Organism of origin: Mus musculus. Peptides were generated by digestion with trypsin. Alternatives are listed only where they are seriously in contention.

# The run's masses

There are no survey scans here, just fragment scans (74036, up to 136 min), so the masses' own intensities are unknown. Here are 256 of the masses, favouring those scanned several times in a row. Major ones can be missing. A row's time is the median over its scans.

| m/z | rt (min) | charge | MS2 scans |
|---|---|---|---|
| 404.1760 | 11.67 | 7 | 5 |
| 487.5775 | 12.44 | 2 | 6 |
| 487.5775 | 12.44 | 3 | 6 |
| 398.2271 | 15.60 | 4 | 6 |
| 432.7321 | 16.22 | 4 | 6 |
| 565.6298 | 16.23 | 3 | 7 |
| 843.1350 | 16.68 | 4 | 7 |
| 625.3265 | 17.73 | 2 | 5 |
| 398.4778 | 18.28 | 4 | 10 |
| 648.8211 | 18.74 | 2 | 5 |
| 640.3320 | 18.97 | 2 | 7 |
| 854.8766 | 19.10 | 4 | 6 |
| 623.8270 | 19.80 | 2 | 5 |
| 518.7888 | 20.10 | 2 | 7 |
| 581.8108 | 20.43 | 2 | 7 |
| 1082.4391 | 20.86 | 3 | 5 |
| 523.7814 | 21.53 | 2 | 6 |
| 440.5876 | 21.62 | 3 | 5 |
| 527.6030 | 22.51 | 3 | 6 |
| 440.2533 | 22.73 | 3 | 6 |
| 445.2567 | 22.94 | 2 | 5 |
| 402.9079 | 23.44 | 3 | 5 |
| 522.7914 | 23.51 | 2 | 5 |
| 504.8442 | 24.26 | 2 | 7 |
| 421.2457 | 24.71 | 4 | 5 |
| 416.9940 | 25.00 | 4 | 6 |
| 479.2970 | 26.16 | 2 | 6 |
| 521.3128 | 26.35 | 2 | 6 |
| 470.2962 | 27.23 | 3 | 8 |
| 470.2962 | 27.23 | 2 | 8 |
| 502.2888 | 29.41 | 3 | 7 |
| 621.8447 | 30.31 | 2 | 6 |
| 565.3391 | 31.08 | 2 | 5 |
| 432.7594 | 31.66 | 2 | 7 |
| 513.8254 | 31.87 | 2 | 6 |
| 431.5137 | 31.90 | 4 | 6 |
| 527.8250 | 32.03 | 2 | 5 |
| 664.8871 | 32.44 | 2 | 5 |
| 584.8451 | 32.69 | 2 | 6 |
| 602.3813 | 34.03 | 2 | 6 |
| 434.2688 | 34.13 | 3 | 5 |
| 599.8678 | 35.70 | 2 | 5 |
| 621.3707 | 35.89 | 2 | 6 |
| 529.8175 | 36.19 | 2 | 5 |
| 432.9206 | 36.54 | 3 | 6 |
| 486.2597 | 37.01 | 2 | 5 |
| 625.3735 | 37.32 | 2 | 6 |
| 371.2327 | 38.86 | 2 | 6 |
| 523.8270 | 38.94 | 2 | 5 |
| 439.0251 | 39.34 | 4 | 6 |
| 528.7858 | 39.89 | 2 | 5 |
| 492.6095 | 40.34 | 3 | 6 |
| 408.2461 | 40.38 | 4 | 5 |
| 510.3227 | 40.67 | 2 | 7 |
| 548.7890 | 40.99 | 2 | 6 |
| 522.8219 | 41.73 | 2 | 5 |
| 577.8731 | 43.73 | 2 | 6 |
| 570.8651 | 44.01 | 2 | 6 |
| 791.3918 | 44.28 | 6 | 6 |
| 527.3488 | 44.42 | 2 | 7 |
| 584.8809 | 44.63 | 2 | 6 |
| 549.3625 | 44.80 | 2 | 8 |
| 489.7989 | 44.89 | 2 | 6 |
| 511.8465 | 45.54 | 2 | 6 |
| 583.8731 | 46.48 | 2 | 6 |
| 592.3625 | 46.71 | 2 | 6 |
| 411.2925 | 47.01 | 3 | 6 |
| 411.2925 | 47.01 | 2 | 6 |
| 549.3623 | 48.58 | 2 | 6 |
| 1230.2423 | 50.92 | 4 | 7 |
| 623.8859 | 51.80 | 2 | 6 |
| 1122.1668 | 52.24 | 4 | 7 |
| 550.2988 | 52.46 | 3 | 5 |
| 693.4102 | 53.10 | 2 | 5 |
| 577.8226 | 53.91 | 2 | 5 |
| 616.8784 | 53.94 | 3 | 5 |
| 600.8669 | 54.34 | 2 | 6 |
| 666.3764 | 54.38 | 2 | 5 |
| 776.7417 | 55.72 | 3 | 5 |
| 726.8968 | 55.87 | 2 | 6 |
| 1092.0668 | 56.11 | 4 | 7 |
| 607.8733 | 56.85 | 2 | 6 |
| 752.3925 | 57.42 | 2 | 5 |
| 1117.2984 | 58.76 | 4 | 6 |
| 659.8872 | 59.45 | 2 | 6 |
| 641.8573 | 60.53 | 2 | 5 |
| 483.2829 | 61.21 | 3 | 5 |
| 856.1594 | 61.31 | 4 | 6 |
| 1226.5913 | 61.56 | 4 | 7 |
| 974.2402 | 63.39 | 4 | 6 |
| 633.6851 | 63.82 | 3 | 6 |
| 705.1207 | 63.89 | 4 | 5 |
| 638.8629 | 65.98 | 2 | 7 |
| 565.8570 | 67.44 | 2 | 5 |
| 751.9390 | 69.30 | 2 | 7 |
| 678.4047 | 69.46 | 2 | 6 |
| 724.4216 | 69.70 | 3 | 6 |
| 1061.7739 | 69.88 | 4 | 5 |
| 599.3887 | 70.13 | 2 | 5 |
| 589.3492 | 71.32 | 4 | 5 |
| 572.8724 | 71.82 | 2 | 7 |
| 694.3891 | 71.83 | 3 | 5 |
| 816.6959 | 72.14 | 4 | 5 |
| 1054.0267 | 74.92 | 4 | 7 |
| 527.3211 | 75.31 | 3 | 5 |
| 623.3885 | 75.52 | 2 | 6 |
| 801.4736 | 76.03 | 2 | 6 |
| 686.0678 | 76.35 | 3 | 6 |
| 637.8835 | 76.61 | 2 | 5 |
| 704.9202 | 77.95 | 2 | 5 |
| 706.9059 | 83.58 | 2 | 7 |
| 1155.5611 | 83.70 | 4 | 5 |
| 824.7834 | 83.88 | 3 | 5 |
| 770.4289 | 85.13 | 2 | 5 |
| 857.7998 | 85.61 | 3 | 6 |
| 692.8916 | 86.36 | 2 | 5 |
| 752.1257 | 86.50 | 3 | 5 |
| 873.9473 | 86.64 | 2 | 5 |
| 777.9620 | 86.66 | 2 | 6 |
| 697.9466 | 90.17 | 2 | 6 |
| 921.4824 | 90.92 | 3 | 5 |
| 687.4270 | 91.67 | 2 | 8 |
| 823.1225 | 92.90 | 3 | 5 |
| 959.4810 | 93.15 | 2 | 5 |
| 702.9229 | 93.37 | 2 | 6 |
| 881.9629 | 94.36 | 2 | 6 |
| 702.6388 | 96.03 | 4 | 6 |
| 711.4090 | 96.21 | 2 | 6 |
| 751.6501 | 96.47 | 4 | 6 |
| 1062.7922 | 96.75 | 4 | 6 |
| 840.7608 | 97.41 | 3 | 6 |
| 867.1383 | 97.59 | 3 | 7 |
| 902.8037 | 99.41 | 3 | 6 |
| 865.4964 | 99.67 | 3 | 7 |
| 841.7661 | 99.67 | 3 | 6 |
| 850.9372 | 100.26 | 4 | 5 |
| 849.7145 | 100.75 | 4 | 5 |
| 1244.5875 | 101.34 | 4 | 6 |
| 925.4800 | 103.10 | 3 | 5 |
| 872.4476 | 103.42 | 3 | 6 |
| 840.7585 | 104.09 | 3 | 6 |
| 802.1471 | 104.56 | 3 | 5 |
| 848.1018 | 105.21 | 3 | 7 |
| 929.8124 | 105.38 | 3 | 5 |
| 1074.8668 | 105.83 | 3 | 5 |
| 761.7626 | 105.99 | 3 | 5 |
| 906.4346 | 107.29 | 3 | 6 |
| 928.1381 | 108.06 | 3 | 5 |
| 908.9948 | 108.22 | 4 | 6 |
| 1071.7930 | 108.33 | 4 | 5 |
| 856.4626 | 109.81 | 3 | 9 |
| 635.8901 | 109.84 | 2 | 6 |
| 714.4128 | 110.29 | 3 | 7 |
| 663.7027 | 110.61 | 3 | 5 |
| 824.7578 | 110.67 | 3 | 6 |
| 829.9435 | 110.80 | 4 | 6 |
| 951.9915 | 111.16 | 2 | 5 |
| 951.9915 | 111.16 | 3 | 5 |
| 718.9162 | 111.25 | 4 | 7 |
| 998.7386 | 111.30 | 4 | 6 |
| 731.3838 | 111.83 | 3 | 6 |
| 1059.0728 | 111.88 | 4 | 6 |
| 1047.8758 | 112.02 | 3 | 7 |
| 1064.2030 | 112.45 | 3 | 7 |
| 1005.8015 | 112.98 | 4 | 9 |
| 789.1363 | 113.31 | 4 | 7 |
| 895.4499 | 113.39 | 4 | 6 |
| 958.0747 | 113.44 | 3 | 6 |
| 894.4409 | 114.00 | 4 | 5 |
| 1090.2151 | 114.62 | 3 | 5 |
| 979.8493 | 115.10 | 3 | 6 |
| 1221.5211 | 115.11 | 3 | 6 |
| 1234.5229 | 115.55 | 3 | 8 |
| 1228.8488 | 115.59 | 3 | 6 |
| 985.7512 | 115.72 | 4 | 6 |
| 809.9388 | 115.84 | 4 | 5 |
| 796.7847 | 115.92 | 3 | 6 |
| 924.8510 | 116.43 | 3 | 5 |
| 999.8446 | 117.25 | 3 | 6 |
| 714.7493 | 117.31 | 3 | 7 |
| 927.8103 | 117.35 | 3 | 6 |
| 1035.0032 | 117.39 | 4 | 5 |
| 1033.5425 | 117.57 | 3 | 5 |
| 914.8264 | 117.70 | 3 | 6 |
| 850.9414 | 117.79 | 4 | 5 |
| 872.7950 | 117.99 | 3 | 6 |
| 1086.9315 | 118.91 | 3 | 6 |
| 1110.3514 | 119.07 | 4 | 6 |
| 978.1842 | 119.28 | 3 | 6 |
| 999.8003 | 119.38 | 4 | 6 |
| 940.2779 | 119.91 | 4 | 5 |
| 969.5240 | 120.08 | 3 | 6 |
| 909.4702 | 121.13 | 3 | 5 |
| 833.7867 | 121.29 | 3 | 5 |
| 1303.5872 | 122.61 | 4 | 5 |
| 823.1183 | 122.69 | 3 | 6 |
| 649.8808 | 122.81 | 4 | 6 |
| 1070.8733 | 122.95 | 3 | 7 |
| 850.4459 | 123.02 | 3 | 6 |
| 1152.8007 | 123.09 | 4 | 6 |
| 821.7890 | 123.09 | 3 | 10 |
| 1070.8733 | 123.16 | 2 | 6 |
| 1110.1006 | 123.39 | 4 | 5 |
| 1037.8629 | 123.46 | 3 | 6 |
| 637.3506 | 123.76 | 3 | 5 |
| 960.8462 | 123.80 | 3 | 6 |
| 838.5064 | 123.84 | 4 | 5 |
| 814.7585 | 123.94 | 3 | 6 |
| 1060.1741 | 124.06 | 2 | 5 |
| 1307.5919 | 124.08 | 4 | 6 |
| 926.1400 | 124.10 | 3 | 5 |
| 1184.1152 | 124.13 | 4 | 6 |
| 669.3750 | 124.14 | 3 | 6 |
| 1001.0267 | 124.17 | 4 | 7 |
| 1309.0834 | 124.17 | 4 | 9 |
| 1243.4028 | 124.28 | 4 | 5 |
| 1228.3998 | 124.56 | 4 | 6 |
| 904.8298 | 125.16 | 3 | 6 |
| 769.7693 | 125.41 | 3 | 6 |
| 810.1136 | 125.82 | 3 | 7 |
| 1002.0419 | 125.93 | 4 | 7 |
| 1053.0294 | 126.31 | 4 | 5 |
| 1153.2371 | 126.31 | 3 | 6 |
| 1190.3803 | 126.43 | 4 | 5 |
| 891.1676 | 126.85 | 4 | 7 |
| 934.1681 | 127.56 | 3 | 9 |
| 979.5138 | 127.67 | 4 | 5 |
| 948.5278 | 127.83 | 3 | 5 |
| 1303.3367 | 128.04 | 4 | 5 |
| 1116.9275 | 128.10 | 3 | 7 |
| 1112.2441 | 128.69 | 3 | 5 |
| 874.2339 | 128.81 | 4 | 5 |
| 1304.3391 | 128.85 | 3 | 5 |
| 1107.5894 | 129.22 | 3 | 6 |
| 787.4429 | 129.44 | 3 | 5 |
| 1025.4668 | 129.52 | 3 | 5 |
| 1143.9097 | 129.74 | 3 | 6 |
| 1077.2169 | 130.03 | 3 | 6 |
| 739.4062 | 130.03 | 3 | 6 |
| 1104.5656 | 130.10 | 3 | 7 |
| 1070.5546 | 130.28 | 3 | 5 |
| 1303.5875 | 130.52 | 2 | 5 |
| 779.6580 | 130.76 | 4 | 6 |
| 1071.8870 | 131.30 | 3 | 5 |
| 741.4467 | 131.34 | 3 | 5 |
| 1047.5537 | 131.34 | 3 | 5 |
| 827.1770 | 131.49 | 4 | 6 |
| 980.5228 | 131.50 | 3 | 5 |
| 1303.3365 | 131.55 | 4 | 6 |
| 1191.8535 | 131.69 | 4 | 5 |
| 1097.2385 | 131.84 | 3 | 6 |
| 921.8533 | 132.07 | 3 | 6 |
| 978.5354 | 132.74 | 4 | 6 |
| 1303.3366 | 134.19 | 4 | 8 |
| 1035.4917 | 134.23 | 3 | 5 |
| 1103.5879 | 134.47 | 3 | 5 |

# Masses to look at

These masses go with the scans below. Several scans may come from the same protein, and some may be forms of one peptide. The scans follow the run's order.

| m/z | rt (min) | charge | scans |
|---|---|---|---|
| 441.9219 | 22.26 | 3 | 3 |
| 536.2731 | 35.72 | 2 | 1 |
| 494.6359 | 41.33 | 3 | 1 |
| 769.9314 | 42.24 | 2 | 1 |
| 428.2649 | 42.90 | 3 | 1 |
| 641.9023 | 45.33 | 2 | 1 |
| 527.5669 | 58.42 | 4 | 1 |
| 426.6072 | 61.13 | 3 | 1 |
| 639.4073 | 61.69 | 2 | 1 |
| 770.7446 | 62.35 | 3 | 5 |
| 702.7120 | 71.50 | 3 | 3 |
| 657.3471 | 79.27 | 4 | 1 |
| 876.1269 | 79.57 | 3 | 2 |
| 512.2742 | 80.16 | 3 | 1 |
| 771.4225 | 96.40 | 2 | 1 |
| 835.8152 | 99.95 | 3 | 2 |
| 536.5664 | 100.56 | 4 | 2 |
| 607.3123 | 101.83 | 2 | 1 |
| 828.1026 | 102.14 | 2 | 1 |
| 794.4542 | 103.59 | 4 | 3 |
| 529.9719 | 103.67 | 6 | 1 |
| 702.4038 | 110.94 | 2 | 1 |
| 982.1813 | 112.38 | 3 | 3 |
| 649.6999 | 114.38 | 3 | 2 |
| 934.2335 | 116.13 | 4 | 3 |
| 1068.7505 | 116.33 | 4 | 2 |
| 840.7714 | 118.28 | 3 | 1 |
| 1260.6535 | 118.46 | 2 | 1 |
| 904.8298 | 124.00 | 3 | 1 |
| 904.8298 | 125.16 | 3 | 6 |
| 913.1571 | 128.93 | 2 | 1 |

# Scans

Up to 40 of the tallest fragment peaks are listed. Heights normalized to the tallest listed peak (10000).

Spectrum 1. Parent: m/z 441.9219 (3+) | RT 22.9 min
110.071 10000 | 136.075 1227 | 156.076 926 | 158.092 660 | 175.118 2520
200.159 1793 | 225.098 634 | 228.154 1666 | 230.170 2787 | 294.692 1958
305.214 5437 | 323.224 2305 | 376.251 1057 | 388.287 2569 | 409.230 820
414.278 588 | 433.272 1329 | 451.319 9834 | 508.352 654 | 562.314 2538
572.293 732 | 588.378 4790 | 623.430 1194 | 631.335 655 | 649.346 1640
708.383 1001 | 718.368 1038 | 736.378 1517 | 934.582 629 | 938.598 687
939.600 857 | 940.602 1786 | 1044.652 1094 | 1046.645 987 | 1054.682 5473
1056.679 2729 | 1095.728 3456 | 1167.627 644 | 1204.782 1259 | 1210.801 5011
Explained peaks:
immonium H: 110.071
internal-SH: 225.098
y2++: 294.692
whole tag: 305.214
b1: 376.251
b2: 433.272
y1: 451.319
b3: 562.314
y2: 588.378
b4-H2O: 631.335
b4: 649.346
a5: 708.383
b5-H2O: 718.368
b5: 736.378
Putative peptide: [TMTpro]-AGESSHK[TMTpro] (prob. 0.99)
Source protein: [Pyruvate dehydrogenase [acetyl-transferring]]-phosphatase 2, mitochondrial (Pdp2, Q504M2)

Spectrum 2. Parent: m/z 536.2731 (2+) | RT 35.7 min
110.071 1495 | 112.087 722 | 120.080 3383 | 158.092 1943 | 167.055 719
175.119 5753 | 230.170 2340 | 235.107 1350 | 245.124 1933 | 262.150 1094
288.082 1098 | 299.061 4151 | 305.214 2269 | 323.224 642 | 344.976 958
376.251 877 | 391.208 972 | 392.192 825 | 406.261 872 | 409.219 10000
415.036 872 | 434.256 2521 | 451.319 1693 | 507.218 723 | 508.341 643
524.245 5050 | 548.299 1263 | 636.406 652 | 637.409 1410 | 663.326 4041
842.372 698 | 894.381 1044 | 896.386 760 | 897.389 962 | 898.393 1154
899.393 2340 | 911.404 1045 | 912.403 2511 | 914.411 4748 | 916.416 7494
Explained peaks:
immonium R-NH3: 112.087
immonium F: 120.080
y1-NH3: 158.092
y1: 175.119
internal-FS: 235.107
y2-NH3: 245.124
y2: 262.150
internal-GDD: 288.082
whole tag: 305.214
b1: 376.251
y3-H2O: 391.208
y3-NH3: 392.192
y3: 409.219
y4-NH3: 507.218
y4: 524.245
b3: 548.299
b4: 663.326
Putative peptide: [TMTpro]-AGDDFSR (prob. 0.99)
Source protein: Apoptosis regulator Bcl-2 (Bcl2, P10417)

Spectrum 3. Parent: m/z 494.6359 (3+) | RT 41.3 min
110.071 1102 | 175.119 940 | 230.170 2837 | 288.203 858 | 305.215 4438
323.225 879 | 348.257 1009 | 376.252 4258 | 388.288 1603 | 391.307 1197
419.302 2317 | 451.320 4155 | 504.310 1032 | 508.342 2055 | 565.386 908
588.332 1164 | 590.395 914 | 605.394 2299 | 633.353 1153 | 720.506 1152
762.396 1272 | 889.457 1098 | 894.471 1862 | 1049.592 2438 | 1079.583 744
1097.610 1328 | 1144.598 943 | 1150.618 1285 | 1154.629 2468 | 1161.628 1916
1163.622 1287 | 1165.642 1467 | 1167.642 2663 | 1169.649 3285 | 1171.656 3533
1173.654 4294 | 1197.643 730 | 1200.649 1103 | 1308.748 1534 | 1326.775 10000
Explained peaks:
whole tag: 305.215
a1: 348.257
b1: 376.252
y1: 451.320
b2: 504.310
y2-NH3: 590.395
b3: 633.353
y3: 720.506
b4: 762.396
Putative peptide: [TMTpro]-AQEELRK[TMTpro] (prob. 0.50); or [TMTpro]-AQEEIRK[TMTpro] (prob. 0.50)
The sequence fits with Ile and with Leu.
Source protein: Transcription elongation factor A protein-like 3 (Tceal3, Q8R0A5) (or a close relative)

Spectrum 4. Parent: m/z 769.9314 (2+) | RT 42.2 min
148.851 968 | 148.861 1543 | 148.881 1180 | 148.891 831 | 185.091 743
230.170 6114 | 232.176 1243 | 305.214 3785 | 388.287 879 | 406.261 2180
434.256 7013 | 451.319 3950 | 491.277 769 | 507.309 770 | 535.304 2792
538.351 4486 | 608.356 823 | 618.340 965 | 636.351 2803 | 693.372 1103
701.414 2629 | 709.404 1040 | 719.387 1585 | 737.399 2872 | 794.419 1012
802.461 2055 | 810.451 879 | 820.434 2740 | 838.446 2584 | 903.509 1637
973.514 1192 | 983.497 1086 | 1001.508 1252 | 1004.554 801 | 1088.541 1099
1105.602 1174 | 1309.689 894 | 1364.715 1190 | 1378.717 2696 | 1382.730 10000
Explained peaks:
whole tag: 305.214
a1: 406.261
b1: 434.256
y1: 451.319
a2: 507.309
b2: 535.304
y2: 538.351
a3: 608.356
b3-H2O: 618.340
b3: 636.351
y3: 701.414
a4: 709.404
b4-H2O: 719.387
b4: 737.399
y4: 802.461
a5: 810.451
b5-H2O: 820.434
b5: 838.446
y5: 903.509
a6: 973.514
b6-H2O: 983.497
b6: 1001.508
y6: 1004.554
b7: 1088.541
y7: 1105.602
Putative peptide: [TMTpro]-ETTTTYSK[TMTpro] (prob. 0.99)
Source protein: Lamina-associated polypeptide 2, isoforms alpha/zeta (Tmpo, Q61033)

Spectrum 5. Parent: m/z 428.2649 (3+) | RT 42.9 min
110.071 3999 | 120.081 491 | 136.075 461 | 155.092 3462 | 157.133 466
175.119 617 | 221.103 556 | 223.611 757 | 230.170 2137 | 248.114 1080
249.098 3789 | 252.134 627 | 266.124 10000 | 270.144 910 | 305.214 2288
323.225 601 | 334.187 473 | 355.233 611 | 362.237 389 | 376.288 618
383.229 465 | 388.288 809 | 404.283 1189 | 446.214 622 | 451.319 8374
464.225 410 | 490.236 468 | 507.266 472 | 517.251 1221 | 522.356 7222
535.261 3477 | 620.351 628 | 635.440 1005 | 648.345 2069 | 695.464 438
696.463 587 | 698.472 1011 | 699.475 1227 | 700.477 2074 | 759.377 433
Explained peaks:
immonium H: 110.071
b4-H2O++: 223.611
b2-H2O: 248.114
b2-NH3: 249.098
internal-PTA-H2O: 252.134
b2: 266.124
internal-PTA: 270.144
whole tag: 305.214
internal-PTAI: 383.229
b4-H2O: 446.214
y1: 451.319
b4: 464.225
a5: 507.266
b5-H2O: 517.251
y2: 522.356
b5: 535.261
a6: 620.351
y3: 635.440
b6: 648.345
Putative peptide: HQPTAIIAK[TMTpro] (prob. 0.99)
Source protein: Transketolase (Tkt, P40142)

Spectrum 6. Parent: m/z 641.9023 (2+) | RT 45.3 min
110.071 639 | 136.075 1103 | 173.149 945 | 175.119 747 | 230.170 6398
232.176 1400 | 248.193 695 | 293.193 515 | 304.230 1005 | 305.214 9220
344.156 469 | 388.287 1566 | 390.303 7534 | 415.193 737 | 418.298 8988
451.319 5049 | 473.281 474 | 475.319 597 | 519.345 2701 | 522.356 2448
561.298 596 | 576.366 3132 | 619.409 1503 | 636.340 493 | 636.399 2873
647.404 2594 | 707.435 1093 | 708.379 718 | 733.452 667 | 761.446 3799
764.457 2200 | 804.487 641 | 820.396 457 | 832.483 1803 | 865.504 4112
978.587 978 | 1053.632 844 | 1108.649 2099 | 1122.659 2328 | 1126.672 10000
Explained peaks:
whole tag: 305.214
internal-TGAN: 344.156
a1: 390.303
b1: 418.298
y1: 451.319
b2: 519.345
y2: 522.356
b3: 576.366
a4: 619.409
y3: 636.399
b4: 647.404
y4: 707.435
a5: 733.452
b5: 761.446
y5: 764.457
a6: 804.487
b6: 832.483
y6: 865.504
Putative peptide: [TMTpro]-ITGANAK[TMTpro] (prob. 0.99)
Source protein: EH domain-containing protein 1 (Ehd1, Q9WVK4) (or a close relative)

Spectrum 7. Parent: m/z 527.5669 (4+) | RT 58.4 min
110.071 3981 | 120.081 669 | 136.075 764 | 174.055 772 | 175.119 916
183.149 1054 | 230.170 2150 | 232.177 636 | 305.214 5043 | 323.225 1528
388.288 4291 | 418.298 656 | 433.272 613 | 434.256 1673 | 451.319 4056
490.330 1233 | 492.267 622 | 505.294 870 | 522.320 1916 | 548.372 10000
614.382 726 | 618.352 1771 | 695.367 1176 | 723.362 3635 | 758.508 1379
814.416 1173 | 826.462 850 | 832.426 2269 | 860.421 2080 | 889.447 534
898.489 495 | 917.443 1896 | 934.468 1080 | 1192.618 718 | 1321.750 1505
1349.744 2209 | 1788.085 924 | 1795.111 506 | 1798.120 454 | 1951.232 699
Explained peaks:
immonium H: 110.071
whole tag: 305.214
b1: 434.256
y1: 451.319
internal-GK[TMTpro]: 490.330
b2: 505.294
y2: 548.372
a3: 695.367
b3: 723.362
y4: 758.508
a4: 832.426
b4: 860.421
a5: 889.447
b5: 917.443
a6: 1321.750
b6: 1349.744
Putative peptide: [TMTpro]-EAW[Dioxidation]HGK[TMTpro]PLPK[TMTpro] (prob. 0.90)
Source protein: Transketolase (Tkt, P40142)

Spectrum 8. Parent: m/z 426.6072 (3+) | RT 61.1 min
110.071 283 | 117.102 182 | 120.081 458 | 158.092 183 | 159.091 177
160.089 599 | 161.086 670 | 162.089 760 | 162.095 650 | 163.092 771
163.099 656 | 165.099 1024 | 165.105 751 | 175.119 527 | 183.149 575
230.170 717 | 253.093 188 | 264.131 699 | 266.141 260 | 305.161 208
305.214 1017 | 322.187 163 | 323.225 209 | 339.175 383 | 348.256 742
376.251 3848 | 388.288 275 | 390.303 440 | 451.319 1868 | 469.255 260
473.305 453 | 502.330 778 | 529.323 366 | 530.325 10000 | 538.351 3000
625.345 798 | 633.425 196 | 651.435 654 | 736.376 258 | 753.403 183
Explained peaks:
whole tag: 305.214
a1: 348.256
b1: 376.251
y1: 451.319
b2: 473.305
a3: 502.330
b3: 530.325
y2: 538.351
y3-H2O: 633.425
y3: 651.435
Putative peptide: [TMTpro]-APGPLSK[TMTpro] (prob. 0.99)
Source protein: Transcription intermediary factor 1-beta (Trim28, Q62318)

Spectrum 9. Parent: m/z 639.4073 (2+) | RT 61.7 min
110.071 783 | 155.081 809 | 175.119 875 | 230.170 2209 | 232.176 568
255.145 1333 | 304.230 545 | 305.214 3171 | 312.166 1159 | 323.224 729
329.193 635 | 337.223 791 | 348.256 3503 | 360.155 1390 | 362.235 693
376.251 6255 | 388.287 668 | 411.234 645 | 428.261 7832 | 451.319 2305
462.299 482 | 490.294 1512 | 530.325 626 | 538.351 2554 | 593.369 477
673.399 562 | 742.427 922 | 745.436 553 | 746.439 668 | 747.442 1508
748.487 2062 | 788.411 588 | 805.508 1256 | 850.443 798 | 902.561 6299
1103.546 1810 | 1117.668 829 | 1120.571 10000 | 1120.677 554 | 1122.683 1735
Same neutral mass as scan 8, in a different charge state. The peaks in common include scan 8's b1, b3, y1 and y2.
Explained peaks:
whole tag: 305.214
a1: 348.256
b1: 376.251
y1: 451.319
b3: 530.325
y2: 538.351
y4: 748.487
y5: 805.508
y6: 902.561
Putative peptide: [TMTpro]-APGPLSK[TMTpro] (prob. 0.98)
Source protein: Transcription intermediary factor 1-beta (Trim28, Q62318)

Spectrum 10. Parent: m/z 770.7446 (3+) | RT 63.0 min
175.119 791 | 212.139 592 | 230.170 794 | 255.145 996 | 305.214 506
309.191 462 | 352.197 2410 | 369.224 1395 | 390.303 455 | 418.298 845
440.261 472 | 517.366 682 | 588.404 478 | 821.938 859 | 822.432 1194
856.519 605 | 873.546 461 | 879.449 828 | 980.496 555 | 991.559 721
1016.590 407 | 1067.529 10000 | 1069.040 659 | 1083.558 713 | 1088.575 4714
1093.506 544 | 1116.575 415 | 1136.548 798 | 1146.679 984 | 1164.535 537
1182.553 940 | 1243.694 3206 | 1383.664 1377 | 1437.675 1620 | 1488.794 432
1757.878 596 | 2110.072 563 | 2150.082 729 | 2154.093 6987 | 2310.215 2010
Explained peaks:
y1: 175.119
y2-NH3: 255.145
whole tag: 305.214
y3-NH3: 352.197
y3: 369.224
a1: 390.303
b1: 418.298
y4: 440.261
b2: 517.366
b3: 588.404
b14++: 821.938
y8: 822.432
b5-NH3: 856.519
b5: 873.546
y9: 879.449
y10: 980.496
y11: 1067.529
y12-H2O: 1164.535
y12: 1182.553
b9: 1243.694
y15: 1437.675
b12: 1488.794
prec: 2310.215
Putative peptide: [TMTpro]-IVAERPGTN[Deamidated]STGPGPMAPPR (prob. 0.99)
Source protein: Transcription intermediary factor 1-beta (Trim28, Q62318)

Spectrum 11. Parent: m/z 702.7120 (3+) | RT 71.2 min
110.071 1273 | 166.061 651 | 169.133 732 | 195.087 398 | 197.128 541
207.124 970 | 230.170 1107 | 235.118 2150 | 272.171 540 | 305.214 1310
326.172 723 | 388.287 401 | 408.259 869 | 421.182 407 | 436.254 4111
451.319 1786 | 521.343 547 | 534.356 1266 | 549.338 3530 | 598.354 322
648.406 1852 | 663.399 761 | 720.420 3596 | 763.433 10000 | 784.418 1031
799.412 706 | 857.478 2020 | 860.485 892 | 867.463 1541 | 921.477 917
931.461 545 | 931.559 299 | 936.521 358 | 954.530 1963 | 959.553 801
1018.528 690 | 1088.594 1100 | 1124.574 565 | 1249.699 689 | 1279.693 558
Explained peaks:
immonium H: 110.071
internal-PV-CO: 169.133
internal-HG: 195.087
internal-PV: 197.128
internal-PH-CO: 207.124
internal-PH: 235.118
whole tag: 305.214
internal-PVE: 326.172
a1: 408.259
internal-EPHG: 421.182
b1: 436.254
y1: 451.319
a2: 521.343
y2-CH4SO: 534.356
b2: 549.338
y2: 598.354
b3: 648.406
y3-CH4SO: 663.399
y4-CH4SO: 720.420
b4: 763.433
y4: 784.418
y5-CH4SO: 857.478
b5: 860.485
y5: 921.477
a6: 931.559
y6-CH4SO: 954.530
b6: 959.553
y6: 1018.528
b7: 1088.594
y9-CH4SO: 1279.693
Putative peptide: [TMTpro]-MIVDPVEPHGEM[Oxidation]K[TMTpro] (prob. 0.99)
Source protein: Transcription intermediary factor 1-beta (Trim28, Q62318)

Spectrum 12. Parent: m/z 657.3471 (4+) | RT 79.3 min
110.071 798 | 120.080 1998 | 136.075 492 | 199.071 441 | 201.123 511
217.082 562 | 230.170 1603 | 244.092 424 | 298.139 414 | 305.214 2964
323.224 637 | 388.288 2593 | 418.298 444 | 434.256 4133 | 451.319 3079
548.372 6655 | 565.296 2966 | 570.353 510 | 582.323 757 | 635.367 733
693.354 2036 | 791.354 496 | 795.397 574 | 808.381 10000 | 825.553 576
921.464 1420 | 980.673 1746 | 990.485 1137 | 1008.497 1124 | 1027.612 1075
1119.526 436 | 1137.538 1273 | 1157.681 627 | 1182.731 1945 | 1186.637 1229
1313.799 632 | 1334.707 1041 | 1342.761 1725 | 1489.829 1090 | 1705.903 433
Explained peaks:
immonium F: 120.080
internal-SE-H2O: 199.071
internal-LS: 201.123
internal-SE: 217.082
internal-QD: 244.092
whole tag: 305.214
b1: 434.256
y1: 451.319
y2: 548.372
b2: 565.296
internal-SDK[TMTpro]: 635.367
b3: 693.354
b4-NH3: 791.354
internal-C[Carbamidomethyl]SDK[TMTpro]: 795.397
b4: 808.381
b5: 921.464
y3: 980.673
b6-H2O: 990.485
b6: 1008.497
b7-H2O: 1119.526
b7: 1137.538
y5: 1182.731
y6: 1342.761
y7: 1489.829
y9: 1705.903
Putative peptide: [TMTpro]-EMQDLSEFC[Carbamidomethyl]SDK[TMTpro]PK[TMTpro] (prob. 0.99)
Source protein: PAT complex subunit CCDC47 (Ccdc47, Q9D024)

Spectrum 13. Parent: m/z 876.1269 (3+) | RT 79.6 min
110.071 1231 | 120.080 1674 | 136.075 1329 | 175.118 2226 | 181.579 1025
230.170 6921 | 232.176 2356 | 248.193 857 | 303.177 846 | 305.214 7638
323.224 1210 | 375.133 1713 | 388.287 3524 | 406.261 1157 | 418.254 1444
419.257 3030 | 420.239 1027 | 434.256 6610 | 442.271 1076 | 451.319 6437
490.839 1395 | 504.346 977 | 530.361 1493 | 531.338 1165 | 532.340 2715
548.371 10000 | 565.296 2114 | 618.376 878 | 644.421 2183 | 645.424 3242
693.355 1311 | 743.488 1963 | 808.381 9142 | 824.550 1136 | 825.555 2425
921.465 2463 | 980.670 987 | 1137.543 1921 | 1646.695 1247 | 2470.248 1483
The same neutral mass as scan 12, at another charge and at about the same time. Shared peaks include scan 12's b2, b3, b4, b5, b7, y1, y2 and y3.
Explained peaks:
immonium F: 120.080
whole tag: 305.214
internal-MQD: 375.133
a1: 406.261
b1: 434.256
y1: 451.319
y3++: 490.839
y2-H2O: 530.361
y2: 548.371
b2: 565.296
b3: 693.355
b4: 808.381
b5: 921.465
y3: 980.670
b7: 1137.543
b11: 1646.695
Putative peptide: [TMTpro]-EMQDLSEFC[Carbamidomethyl]SDK[TMTpro]PK[TMTpro] (prob. 0.99)
Source protein: PAT complex subunit CCDC47 (Ccdc47, Q9D024)

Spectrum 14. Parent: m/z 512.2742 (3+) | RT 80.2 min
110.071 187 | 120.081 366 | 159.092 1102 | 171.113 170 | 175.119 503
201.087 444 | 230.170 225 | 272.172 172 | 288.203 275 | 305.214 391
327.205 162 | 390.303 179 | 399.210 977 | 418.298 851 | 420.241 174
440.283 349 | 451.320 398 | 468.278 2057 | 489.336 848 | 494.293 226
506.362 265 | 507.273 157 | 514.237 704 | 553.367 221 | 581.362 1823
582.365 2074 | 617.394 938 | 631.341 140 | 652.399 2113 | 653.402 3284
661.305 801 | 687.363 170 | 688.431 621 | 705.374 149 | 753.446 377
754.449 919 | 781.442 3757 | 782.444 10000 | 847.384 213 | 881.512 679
Explained peaks:
immonium H: 110.071
immonium F: 120.081
immonium W: 159.092
y1: 175.119
whole tag: 305.214
a1: 390.303
y3: 399.210
b1: 418.298
b2: 489.336
y4: 514.237
b3: 617.394
y5: 661.305
b4: 688.431
y6: 847.384
Putative peptide: [TMTpro]-LAQAWFN[Deamidated]SHR (prob. 0.99)
Source protein: PAT complex subunit CCDC47 (Ccdc47, Q9D024)

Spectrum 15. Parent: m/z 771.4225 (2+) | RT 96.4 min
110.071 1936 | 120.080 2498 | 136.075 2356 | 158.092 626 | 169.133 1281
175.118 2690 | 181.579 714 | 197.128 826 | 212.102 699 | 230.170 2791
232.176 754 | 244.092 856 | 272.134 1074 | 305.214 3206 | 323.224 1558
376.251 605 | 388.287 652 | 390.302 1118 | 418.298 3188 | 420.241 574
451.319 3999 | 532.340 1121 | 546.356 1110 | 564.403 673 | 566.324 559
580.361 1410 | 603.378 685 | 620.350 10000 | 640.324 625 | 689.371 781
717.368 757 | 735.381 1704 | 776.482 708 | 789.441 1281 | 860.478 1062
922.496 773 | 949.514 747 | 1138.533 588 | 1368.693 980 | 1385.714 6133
Explained peaks:
immonium F: 120.080
y1-NH3: 158.092
y1: 175.118
internal-GN[Deamidated]A: 244.092
y2-NH3: 272.134
whole tag: 305.214
a1: 390.302
b1: 418.298
b2: 532.340
b3: 603.378
y5: 620.350
y6: 735.381
b6: 922.496
Putative peptide: [TMTpro]-LNAFGN[Deamidated]AFLNR (prob. 0.99)
Source protein: EH domain-containing protein 1 (Ehd1, Q9WVK4) (or a close relative)

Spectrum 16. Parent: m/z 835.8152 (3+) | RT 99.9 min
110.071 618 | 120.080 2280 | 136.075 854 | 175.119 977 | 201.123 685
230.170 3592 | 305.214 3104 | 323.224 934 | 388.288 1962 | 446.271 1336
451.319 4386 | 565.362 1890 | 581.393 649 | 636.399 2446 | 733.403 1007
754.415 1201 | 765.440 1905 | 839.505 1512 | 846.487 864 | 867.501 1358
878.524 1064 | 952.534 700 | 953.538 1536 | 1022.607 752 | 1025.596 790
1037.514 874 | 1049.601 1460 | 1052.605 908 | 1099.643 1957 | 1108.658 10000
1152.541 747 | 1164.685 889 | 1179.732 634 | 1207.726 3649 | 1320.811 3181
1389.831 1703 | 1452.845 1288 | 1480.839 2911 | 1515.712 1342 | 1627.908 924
Explained peaks:
immonium F: 120.080
whole tag: 305.214
y1: 451.319
y2: 565.362
y3: 636.399
y4: 765.440
y5: 878.524
y6: 1025.596
b4: 1108.658
a5: 1179.732
b5: 1207.726
b6: 1320.811
a7: 1452.845
b7: 1480.839
b8: 1627.908
Putative peptide: [TMTpro]-K[TMTpro]QQDVLC[Carbamidomethyl]FLEANK[TMTpro] (prob. 0.99)
Source protein: Adapter Sh3bgrl (Sh3bgrl, Q9JJU8)

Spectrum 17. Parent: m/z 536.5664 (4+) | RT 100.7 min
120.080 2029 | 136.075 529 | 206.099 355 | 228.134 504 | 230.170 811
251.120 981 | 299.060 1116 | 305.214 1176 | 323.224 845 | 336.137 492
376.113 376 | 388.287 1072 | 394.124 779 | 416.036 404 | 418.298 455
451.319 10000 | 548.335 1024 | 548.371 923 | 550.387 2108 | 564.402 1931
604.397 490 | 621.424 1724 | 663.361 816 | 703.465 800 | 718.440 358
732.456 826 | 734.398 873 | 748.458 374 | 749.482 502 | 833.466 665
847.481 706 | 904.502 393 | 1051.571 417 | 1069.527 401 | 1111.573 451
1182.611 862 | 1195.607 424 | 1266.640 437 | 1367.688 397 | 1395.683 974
Explained peaks:
immonium F: 120.080
internal-VQ: 228.134
a2: 251.120
whole tag: 305.214
b3: 336.137
y1: 451.319
internal-DK[TMTpro]: 548.335
y2: 550.387
y3-NH3: 604.397
y3: 621.424
internal-DK[TMTpro]D: 663.361
internal-GIDK[TMTpro]: 718.440
y4-NH3: 732.456
internal-DK[TMTpro]DA: 734.398
y4: 749.482
b7: 1111.573
b8: 1182.611
Putative peptide: MFGIDK[TMTpro]DAIVQAVK[TMTpro] (prob. 0.99)
Source protein: Transketolase (Tkt, P40142)

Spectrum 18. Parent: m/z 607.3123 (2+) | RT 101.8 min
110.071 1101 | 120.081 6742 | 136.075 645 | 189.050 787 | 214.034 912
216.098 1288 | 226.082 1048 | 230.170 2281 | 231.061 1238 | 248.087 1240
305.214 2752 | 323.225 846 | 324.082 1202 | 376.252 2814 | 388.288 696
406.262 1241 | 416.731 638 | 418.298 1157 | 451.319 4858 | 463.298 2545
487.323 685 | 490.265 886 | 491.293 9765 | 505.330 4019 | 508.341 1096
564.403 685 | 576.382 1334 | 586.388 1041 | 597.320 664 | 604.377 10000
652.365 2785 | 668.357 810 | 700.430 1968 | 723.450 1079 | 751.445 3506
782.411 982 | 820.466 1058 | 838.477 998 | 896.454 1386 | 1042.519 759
Explained peaks:
immonium F: 120.081
internal-SQ: 216.098
y2-NH3: 231.061
y2: 248.087
whole tag: 305.214
a1: 463.298
b1: 491.293
a2: 576.382
b2: 604.377
a3: 723.450
b3: 751.445
b4-H2O: 820.466
b4: 838.477
Putative peptide: [TMTpro]-WIFSQND (prob. 0.95)
Source protein: Polypeptide N-acetylgalactosaminyltransferase 3 (Galnt3, P70419)

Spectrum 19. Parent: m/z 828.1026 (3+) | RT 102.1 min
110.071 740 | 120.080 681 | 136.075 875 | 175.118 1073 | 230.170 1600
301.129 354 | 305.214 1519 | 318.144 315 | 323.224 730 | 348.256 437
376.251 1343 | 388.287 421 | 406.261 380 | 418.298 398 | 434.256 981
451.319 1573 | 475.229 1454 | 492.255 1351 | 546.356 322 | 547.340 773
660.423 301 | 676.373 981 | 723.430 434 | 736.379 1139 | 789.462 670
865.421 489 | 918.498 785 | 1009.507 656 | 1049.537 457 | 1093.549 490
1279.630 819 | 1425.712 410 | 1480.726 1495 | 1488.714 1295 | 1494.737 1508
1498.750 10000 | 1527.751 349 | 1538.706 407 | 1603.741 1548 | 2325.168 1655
Explained peaks:
immonium F: 120.080
whole tag: 305.214
a1: 406.261
b1: 434.256
y1: 451.319
b2: 547.340
b3: 660.423
y4: 723.430
b4: 789.462
Putative peptide: [TMTpro]-ELLESNFTLVGDDGTNK[TMTpro], carrying a sodium ion in place of a proton (+21.982 Da) at an undetermined site (prob. 0.40)
Source protein: PAT complex subunit CCDC47 (Ccdc47, Q9D024), if the peptide is right

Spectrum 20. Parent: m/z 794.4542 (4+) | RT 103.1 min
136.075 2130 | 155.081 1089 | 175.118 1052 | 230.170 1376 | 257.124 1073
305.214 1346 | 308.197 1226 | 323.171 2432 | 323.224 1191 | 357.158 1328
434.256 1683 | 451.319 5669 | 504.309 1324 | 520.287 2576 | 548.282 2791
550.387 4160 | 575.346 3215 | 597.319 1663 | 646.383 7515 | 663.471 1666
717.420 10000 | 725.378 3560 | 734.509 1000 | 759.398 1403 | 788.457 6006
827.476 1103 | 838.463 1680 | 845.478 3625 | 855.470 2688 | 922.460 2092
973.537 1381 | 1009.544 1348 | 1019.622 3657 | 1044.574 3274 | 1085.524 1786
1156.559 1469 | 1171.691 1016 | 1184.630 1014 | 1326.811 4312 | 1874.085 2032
Explained peaks:
internal-PG: 155.081
internal-AGQ: 257.124
whole tag: 305.214
internal-PPL: 308.197
internal-PPGA: 323.171
internal-PGMA: 357.158
y1: 451.319
b3: 504.309
y2: 550.387
b4: 575.346
b5: 646.383
y3: 663.471
b6: 717.420
y4: 734.509
b7: 788.457
b8-H2O: 827.476
b8: 845.478
b9: 973.537
y7: 1019.622
b10: 1044.574
b12-H2O: 1184.630
y10: 1326.811
y17: 1874.085
Putative peptide: [TMTpro]-GAAAAAAGQAGTVPPGAPGAPPLPGMAIVK[TMTpro] (prob. 0.99)
Source protein: Transcription intermediary factor 1-beta (Trim28, Q62318)

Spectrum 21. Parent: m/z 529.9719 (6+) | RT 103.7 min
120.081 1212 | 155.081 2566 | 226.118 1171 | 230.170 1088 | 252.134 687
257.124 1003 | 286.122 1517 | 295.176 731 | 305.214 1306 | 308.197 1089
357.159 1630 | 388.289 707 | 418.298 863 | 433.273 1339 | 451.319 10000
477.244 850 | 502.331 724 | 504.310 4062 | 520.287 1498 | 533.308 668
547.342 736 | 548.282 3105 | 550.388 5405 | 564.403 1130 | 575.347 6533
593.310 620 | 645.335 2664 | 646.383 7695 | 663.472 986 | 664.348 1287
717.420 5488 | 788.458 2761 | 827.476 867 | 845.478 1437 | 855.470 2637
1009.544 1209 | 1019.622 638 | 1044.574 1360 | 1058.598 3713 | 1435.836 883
Same neutral mass as scan 20, at another charge. The peaks in common include scan 20's b6, b7, b8, b10, y1, y2, y3 and y7.
Explained peaks:
internal-PG: 155.081
internal-PGA: 226.118
internal-PPG: 252.134
internal-AGQ: 257.124
internal-PGM: 286.122
whole tag: 305.214
internal-PPL: 308.197
internal-PGMA: 357.159
b2: 433.273
y1: 451.319
internal-PPGAPG: 477.244
b3: 504.310
internal-PGAPPL: 533.308
y2: 550.388
b4: 575.347
internal-PPLPGM: 593.310
b5: 646.383
y3: 663.472
b6: 717.420
b7: 788.458
b8-H2O: 827.476
b8: 845.478
y7: 1019.622
b10: 1044.574
Putative peptide: [TMTpro]-GAAAAAAGQAGTVPPGAPGAPPLPGMAIVK[TMTpro] (prob. 0.90)
Source protein: Transcription intermediary factor 1-beta (Trim28, Q62318)

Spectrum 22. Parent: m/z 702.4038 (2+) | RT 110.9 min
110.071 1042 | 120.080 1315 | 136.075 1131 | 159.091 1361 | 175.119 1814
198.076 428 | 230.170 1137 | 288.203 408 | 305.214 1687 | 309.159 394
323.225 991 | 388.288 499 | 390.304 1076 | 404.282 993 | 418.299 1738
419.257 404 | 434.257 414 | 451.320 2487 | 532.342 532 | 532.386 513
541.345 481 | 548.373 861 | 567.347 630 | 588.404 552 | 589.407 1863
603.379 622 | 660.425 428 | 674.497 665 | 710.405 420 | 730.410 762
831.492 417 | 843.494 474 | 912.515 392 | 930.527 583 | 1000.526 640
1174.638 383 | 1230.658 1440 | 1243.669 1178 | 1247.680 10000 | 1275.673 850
Explained peaks:
immonium Y: 136.075
immonium W: 159.091
y1: 175.119
y2: 288.203
whole tag: 305.214
b1: 404.282
b2: 567.347
b3: 730.410
b4: 843.494
b5-H2O: 912.515
b5: 930.527
y7: 1000.526
Putative peptide: [TMTpro]-VYYLSWLR (prob. 0.99)
Source protein: non-specific serine/threonine protein kinase (mKIAA0687, Q6ZQ68) (or a close relative)

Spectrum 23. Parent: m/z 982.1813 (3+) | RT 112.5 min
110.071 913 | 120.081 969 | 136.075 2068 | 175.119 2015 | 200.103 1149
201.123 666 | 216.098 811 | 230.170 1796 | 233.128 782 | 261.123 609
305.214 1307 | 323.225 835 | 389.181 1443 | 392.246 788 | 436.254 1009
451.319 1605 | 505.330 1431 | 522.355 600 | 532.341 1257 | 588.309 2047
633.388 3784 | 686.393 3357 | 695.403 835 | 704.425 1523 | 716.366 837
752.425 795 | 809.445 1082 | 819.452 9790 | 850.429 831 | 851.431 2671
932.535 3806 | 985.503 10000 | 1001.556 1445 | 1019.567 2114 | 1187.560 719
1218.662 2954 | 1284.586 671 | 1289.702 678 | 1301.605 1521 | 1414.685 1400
Explained peaks:
y1: 175.119
internal-QA: 200.103
internal-IS: 201.123
internal-SQ: 216.098
whole tag: 305.214
b1: 392.246
b2: 505.330
b3: 633.388
y6: 686.393
b4: 704.425
b5: 819.452
b6: 932.535
y9: 985.503
b7-H2O: 1001.556
b7: 1019.567
y11: 1187.560
b9: 1218.662
y12-NH3: 1284.586
b10: 1289.702
y12: 1301.605
y13: 1414.685
Putative peptide: [TMTpro]-SLQADISQAAQIINSDPSDAQQALR (prob. 0.99)
Source protein: Lamina-associated polypeptide 2, isoforms alpha/zeta (Tmpo, Q61033)

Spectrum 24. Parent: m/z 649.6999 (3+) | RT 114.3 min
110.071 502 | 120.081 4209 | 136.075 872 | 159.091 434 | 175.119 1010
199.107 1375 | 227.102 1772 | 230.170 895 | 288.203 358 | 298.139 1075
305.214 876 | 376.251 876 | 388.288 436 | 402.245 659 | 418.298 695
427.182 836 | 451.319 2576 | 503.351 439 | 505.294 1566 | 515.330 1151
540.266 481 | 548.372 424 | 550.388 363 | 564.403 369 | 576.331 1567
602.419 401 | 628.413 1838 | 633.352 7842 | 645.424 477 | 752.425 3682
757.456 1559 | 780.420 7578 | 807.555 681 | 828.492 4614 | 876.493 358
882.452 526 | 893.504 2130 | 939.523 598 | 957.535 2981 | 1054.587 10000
Explained peaks:
immonium F: 120.081
y1: 175.119
internal-PE-CO: 199.107
internal-PE: 227.102
y2: 288.203
internal-PEA: 298.139
whole tag: 305.214
b1: 376.251
y3: 402.245
internal-PEAE: 427.182
b2: 505.294
y4: 515.330
internal-PEAEL: 540.266
b3: 576.331
y5: 628.413
b4: 633.352
a5: 752.425
y6: 757.456
b5: 780.420
y7: 828.492
b6: 893.504
y8-H2O: 939.523
y8: 957.535
y9: 1054.587
Putative peptide: [TMTpro]-AEAGFLPEAELLNLR (prob. 0.99)
Source protein: Transketolase (Tkt, P40142)

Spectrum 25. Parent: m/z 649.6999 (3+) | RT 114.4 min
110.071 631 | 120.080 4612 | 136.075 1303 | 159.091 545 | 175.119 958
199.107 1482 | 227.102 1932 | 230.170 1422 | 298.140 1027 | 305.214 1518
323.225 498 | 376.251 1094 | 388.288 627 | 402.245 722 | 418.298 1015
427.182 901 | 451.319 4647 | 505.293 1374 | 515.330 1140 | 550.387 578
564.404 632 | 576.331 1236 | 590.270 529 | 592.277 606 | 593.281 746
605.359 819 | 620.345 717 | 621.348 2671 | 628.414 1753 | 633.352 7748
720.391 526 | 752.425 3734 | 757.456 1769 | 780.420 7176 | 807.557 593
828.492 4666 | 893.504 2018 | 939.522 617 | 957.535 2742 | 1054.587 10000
The same precursor as scan 24 and at about the same time. Recurring here: that scan's y1, y3, y4, y5, y6, y7, y8 and y9.
Explained peaks:
immonium F: 120.080
y1: 175.119
internal-PE-CO: 199.107
internal-PE: 227.102
internal-PEA: 298.140
whole tag: 305.214
b1: 376.251
y3: 402.245
internal-PEAE: 427.182
b2: 505.293
y4: 515.330
b3: 576.331
a4: 605.359
y5: 628.414
b4: 633.352
a5: 752.425
y6: 757.456
b5: 780.420
y7: 828.492
b6: 893.504
y8-H2O: 939.522
y8: 957.535
y9: 1054.587
Putative peptide: [TMTpro]-AEAGFLPEAELLNLR (prob. 0.99)
Source protein: Transketolase (Tkt, P40142)

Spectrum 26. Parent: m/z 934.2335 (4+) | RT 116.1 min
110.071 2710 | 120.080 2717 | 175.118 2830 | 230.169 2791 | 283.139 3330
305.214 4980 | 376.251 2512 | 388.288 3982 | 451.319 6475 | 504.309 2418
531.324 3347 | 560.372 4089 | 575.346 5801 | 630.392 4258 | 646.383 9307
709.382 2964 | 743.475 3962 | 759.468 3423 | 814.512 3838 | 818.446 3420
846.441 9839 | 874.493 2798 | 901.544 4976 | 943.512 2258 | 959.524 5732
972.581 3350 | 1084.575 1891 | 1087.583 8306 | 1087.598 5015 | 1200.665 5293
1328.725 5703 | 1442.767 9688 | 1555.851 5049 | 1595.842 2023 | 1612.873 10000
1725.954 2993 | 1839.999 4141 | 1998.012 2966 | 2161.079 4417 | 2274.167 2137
Explained peaks: no assignments
Putative peptide: unidentified

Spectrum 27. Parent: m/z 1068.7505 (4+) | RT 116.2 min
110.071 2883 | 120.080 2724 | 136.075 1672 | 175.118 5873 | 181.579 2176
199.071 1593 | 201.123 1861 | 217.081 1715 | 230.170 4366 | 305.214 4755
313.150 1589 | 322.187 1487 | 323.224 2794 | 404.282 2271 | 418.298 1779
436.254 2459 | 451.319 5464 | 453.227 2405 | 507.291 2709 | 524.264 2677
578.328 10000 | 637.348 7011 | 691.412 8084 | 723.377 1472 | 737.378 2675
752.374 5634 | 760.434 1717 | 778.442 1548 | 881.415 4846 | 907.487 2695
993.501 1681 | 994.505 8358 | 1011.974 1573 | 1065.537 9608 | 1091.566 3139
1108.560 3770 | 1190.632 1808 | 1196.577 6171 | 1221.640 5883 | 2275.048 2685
Explained peaks:
immonium H: 110.071
immonium F: 120.080
y1: 175.118
internal-SE-H2O: 199.071
internal-IS: 201.123
internal-SE: 217.081
whole tag: 305.214
internal-PSQ: 313.150
y2: 322.187
b1: 436.254
y3: 453.227
b2: 507.291
y4: 524.264
b3: 578.328
y5: 637.348
b4: 691.412
y6: 752.374
b5-H2O: 760.434
b5: 778.442
y7: 881.415
b6: 907.487
y9: 1065.537
b8: 1108.560
y10: 1196.577
b9: 1221.640
b19-H2O: 2275.048
Putative peptide: [TMTpro]-MAAISESNINLC[Carbamidomethyl]GSHC[Carbamidomethyl]GVSIGEDGPSQMALEDLAMFR (prob. 0.99)
Source protein: Transketolase (Tkt, P40142)

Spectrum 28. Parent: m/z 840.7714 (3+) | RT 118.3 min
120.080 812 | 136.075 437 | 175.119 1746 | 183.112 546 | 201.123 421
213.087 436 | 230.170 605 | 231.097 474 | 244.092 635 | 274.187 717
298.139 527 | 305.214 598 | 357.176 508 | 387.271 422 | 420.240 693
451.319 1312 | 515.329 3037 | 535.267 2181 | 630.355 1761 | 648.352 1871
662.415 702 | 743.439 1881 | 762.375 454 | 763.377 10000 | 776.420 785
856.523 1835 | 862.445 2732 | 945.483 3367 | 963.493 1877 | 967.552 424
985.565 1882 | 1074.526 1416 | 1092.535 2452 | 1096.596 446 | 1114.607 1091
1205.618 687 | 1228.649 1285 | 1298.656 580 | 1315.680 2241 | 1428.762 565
Explained peaks:
y1: 175.119
internal-VT-H2O: 183.112
internal-VT: 201.123
internal-TE-H2O: 213.087
internal-TE: 231.097
internal-NE: 244.092
y2: 274.187
whole tag: 305.214
internal-LDQ: 357.176
y3: 387.271
b1: 420.240
y4: 515.329
b2: 535.267
y5: 630.355
b3: 648.352
y6: 743.439
b4: 763.377
y7: 856.523
b5: 862.445
b6-H2O: 945.483
b6: 963.493
y8-H2O: 967.552
y8: 985.565
b7-H2O: 1074.526
b7: 1092.535
y9-H2O: 1096.596
y9: 1114.607
b8: 1205.618
y10: 1228.649
y11-NH3: 1298.656
y11: 1315.680
y12: 1428.762
Putative peptide: [TMTpro]-DDLDVTELSNEELLDQLVR (prob. 0.99)
Source protein: Lamina-associated polypeptide 2, isoforms alpha/zeta (Tmpo, Q61033)

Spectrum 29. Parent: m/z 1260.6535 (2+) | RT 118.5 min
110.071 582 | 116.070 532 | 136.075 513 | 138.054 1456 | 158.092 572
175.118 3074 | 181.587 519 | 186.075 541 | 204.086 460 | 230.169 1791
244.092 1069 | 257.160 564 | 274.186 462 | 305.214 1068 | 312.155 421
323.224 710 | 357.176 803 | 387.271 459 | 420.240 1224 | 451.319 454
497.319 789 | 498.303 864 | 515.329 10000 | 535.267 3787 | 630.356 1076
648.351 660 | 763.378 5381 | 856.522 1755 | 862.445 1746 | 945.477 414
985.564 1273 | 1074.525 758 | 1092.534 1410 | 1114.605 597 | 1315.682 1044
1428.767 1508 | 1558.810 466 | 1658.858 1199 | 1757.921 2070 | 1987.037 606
Same neutral mass as scan 28, in a different charge state and at about the same time. Shared peaks include scan 28's y3, y4, y5, y7, y8, y9, y11 and y12.
Explained peaks:
y1-NH3: 158.092
y1: 175.118
internal-NE: 244.092
y2-NH3: 257.160
y2: 274.186
whole tag: 305.214
internal-LDQ: 357.176
y3: 387.271
b1: 420.240
y4-H2O: 497.319
y4-NH3: 498.303
y4: 515.329
b2: 535.267
y5: 630.356
b3: 648.351
b4: 763.378
y7: 856.522
b5: 862.445
b6-H2O: 945.477
y8: 985.564
b7-H2O: 1074.525
b7: 1092.534
y9: 1114.605
y11: 1315.682
y12: 1428.767
y14: 1658.858
y15: 1757.921
Putative peptide: [TMTpro]-DDLDVTELSNEELLDQLVR (prob. 0.99)
Source protein: Lamina-associated polypeptide 2, isoforms alpha/zeta (Tmpo, Q61033)

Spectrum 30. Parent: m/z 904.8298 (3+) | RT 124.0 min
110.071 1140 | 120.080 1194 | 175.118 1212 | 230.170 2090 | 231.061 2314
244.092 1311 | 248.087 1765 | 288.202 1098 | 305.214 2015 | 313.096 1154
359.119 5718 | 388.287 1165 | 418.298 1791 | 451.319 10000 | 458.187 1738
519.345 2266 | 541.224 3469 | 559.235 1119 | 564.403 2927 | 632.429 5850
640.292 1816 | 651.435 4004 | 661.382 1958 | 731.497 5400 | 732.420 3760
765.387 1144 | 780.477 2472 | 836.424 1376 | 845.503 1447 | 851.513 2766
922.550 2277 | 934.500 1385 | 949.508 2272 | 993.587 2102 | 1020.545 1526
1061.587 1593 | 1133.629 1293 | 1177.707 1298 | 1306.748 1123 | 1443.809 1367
Explained peaks:
immonium H: 110.071
b2: 231.061
internal-DQ: 244.092
whole tag: 305.214
b3: 359.119
y1: 451.319
b4: 458.187
b5-H2O: 541.224
b5: 559.235
y2: 564.403
b6-H2O: 640.292
y3: 651.435
y4: 780.477
y5: 851.513
y6: 922.550
y7: 993.587
y9: 1177.707
y10: 1306.748
y11: 1443.809
Putative peptide: DDQVTVIGAGVTLHEALAAAESLK[TMTpro] (prob. 0.99)
Source protein: Transketolase (Tkt, P40142)

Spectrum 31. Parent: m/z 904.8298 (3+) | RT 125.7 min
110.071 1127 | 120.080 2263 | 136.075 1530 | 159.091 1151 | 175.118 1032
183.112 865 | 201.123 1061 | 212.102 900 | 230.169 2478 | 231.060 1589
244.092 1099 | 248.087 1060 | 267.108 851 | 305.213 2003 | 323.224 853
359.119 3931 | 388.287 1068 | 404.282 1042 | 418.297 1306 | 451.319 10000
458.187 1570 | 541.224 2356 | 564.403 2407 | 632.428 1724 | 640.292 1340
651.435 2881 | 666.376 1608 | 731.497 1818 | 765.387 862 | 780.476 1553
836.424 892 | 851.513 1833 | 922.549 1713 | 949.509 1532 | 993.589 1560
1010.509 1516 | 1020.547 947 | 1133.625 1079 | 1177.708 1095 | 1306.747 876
The same precursor as scan 30, but 2 min later. Recurring here: scan 30's y2, y3, y4, y5, y6, y7, y9 and y10.
Explained peaks:
immonium H: 110.071
internal-VT-H2O: 183.112
internal-VT: 201.123
b2: 231.060
internal-DQ: 244.092
internal-HE: 267.108
whole tag: 305.213
b3: 359.119
y1: 451.319
b4: 458.187
b5-H2O: 541.224
y2: 564.403
b6-H2O: 640.292
y3: 651.435
y4: 780.476
y5: 851.513
y6: 922.549
y7: 993.589
y9: 1177.708
y10: 1306.747
Putative peptide: DDQVTVIGAGVTLHEALAAAESLK[TMTpro] (prob. 0.99)
Source protein: Transketolase (Tkt, P40142)

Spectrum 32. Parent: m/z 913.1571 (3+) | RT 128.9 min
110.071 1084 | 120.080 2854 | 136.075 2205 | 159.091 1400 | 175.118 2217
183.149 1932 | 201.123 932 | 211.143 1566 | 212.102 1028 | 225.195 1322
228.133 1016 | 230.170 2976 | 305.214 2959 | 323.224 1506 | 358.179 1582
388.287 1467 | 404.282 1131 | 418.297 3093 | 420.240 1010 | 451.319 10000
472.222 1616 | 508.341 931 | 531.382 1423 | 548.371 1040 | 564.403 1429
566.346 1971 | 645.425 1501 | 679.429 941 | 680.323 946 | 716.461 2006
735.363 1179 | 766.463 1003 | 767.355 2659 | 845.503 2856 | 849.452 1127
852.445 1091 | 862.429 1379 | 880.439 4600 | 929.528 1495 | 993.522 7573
Explained peaks:
immonium Y: 136.075
internal-LP-CO: 183.149
internal-SL: 201.123
internal-LP: 211.143
whole tag: 305.214
b1: 420.240
y1: 451.319
y2: 566.346
y3: 679.429
b3: 680.323
y4: 766.463
b4: 767.355
a5: 852.445
b5-H2O: 862.429
b5: 880.439
y5: 929.528
b6: 993.522
Putative peptide: [TMTpro]-DMESLLPLMNM[Oxidation]VIYSIDK[TMTpro] as its M+1 isotope (prob. 0.40); or [TMTpro]-DMESLLPLM[Oxidation]NMVIYSIDK[TMTpro] as its M+1 isotope (prob. 0.40); or [TMTpro]-DMESLLP[Oxidation]LMNMVIYSIDK[TMTpro] as its M+1 isotope (prob. 0.15)
Localization is not certain.
Source protein: PAT complex subunit CCDC47 (Ccdc47, Q9D024)

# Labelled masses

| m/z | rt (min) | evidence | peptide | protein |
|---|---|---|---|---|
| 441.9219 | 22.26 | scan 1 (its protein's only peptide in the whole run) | [TMTpro]-AGESSHK[TMTpro] | Pdp2 (rests on one peptide) |
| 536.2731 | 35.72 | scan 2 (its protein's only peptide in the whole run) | [TMTpro]-AGDDFSR | Bcl2 (rests on one peptide) |
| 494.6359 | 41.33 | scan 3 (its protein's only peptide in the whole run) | [TMTpro]-AQEELRK[TMTpro] (I or L uncertain) | Tceal3 (or a close relative) (rests on one peptide) |
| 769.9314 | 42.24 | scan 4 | [TMTpro]-ETTTTYSK[TMTpro] | Tmpo |
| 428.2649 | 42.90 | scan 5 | HQPTAIIAK[TMTpro] | Tkt |
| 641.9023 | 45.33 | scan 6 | [TMTpro]-ITGANAK[TMTpro] | Ehd1 (or a close relative) |
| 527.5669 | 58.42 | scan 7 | [TMTpro]-EAW[Dioxidation]HGK[TMTpro]PLPK[TMTpro] | Tkt |
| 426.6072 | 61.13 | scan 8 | [TMTpro]-APGPLSK[TMTpro] | Trim28 |
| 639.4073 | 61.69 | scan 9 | [TMTpro]-APGPLSK[TMTpro] | Trim28 |
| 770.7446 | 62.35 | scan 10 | [TMTpro]-IVAERPGTN[Deamidated]STGPGPMAPPR | Trim28 |
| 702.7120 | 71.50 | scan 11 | [TMTpro]-MIVDPVEPHGEM[Oxidation]K[TMTpro] | Trim28 |
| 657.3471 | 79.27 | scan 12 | [TMTpro]-EMQDLSEFC[Carbamidomethyl]SDK[TMTpro]PK[TMTpro] | Ccdc47 |
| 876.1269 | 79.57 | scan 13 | [TMTpro]-EMQDLSEFC[Carbamidomethyl]SDK[TMTpro]PK[TMTpro] | Ccdc47 |
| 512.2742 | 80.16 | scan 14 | [TMTpro]-LAQAWFN[Deamidated]SHR | Ccdc47 |
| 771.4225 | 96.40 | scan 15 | [TMTpro]-LNAFGN[Deamidated]AFLNR | Ehd1 (or a close relative) |
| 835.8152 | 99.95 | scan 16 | [TMTpro]-K[TMTpro]QQDVLC[Carbamidomethyl]FLEANK[TMTpro] | Sh3bgrl |
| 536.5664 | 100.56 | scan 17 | MFGIDK[TMTpro]DAIVQAVK[TMTpro] | Tkt |
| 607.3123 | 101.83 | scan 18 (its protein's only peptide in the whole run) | [TMTpro]-WIFSQND | Galnt3 (rests on one peptide) |
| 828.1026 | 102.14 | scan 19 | [TMTpro]-ELLESNFTLVGDDGTNK[TMTpro] with a sodium ion in place of a proton (+21.982 Da) (unlocalised) (only a guess) | Ccdc47, if the peptide is right |
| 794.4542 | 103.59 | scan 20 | [TMTpro]-GAAAAAAGQAGTVPPGAPGAPPLPGMAIVK[TMTpro] | Trim28 |
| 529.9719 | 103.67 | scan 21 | [TMTpro]-GAAAAAAGQAGTVPPGAPGAPPLPGMAIVK[TMTpro] | Trim28 |
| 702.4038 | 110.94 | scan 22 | [TMTpro]-VYYLSWLR | non-specific serine/threonine protein kinase (Q6ZQ68) (or a close relative) |
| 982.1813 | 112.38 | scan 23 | [TMTpro]-SLQADISQAAQIINSDPSDAQQALR | Tmpo |
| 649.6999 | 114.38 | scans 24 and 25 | [TMTpro]-AEAGFLPEAELLNLR | Tkt |
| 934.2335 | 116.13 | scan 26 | unknown | - |
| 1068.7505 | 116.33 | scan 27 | [TMTpro]-MAAISESNINLC[Carbamidomethyl]GSHC[Carbamidomethyl]GVSIGEDGPSQMALEDLAMFR | Tkt |
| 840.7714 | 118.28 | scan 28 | [TMTpro]-DDLDVTELSNEELLDQLVR | Tmpo |
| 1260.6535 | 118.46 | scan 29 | [TMTpro]-DDLDVTELSNEELLDQLVR | Tmpo |
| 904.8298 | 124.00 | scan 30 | DDQVTVIGAGVTLHEALAAAESLK[TMTpro] | Tkt |
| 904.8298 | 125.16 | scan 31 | DDQVTVIGAGVTLHEALAAAESLK[TMTpro] | Tkt |
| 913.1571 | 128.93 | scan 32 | [TMTpro]-DMESLLPLMNM[Oxidation]VIYSIDK[TMTpro] as its M+1 isotope (site uncertain) | Ccdc47 |

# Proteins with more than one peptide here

- Scans 4, 23, 28 and 29: 3 peptides of Lamina-associated polypeptide 2, isoforms alpha/zeta (Tmpo, Q61033). These scans cover residues 107-125, 314-321 and 591-615 of its 693 residues.
- Scans 5, 7, 17, 24, 25, 27, 30 and 31: 6 peptides of Transketolase (Tkt, P40142). These scans cover residues 87-101, 233-241, 255-264, 402-438, 500-523 and 604-617 of its 623 residues.
- Scans 6 and 15: 2 peptides of EH domain-containing protein 1 (Ehd1, Q9WVK4). These scans cover residues 125-135 and 462-468 of its 534 residues. Each could also come from a close relative.
- Scans 8, 9, 10, 11, 20 and 21: 4 peptides of Transcription intermediary factor 1-beta (Trim28, Q62318). These scans cover residues 379-391, 409-435 and 525-554 of its 834 residues.
- Scans 12, 13, 14 and 32: 3 peptides of PAT complex subunit CCDC47 (Ccdc47, Q9D024). These scans cover residues 163-172, 275-288 and 375-392 of its 483 residues. Scan 19 may belong here too.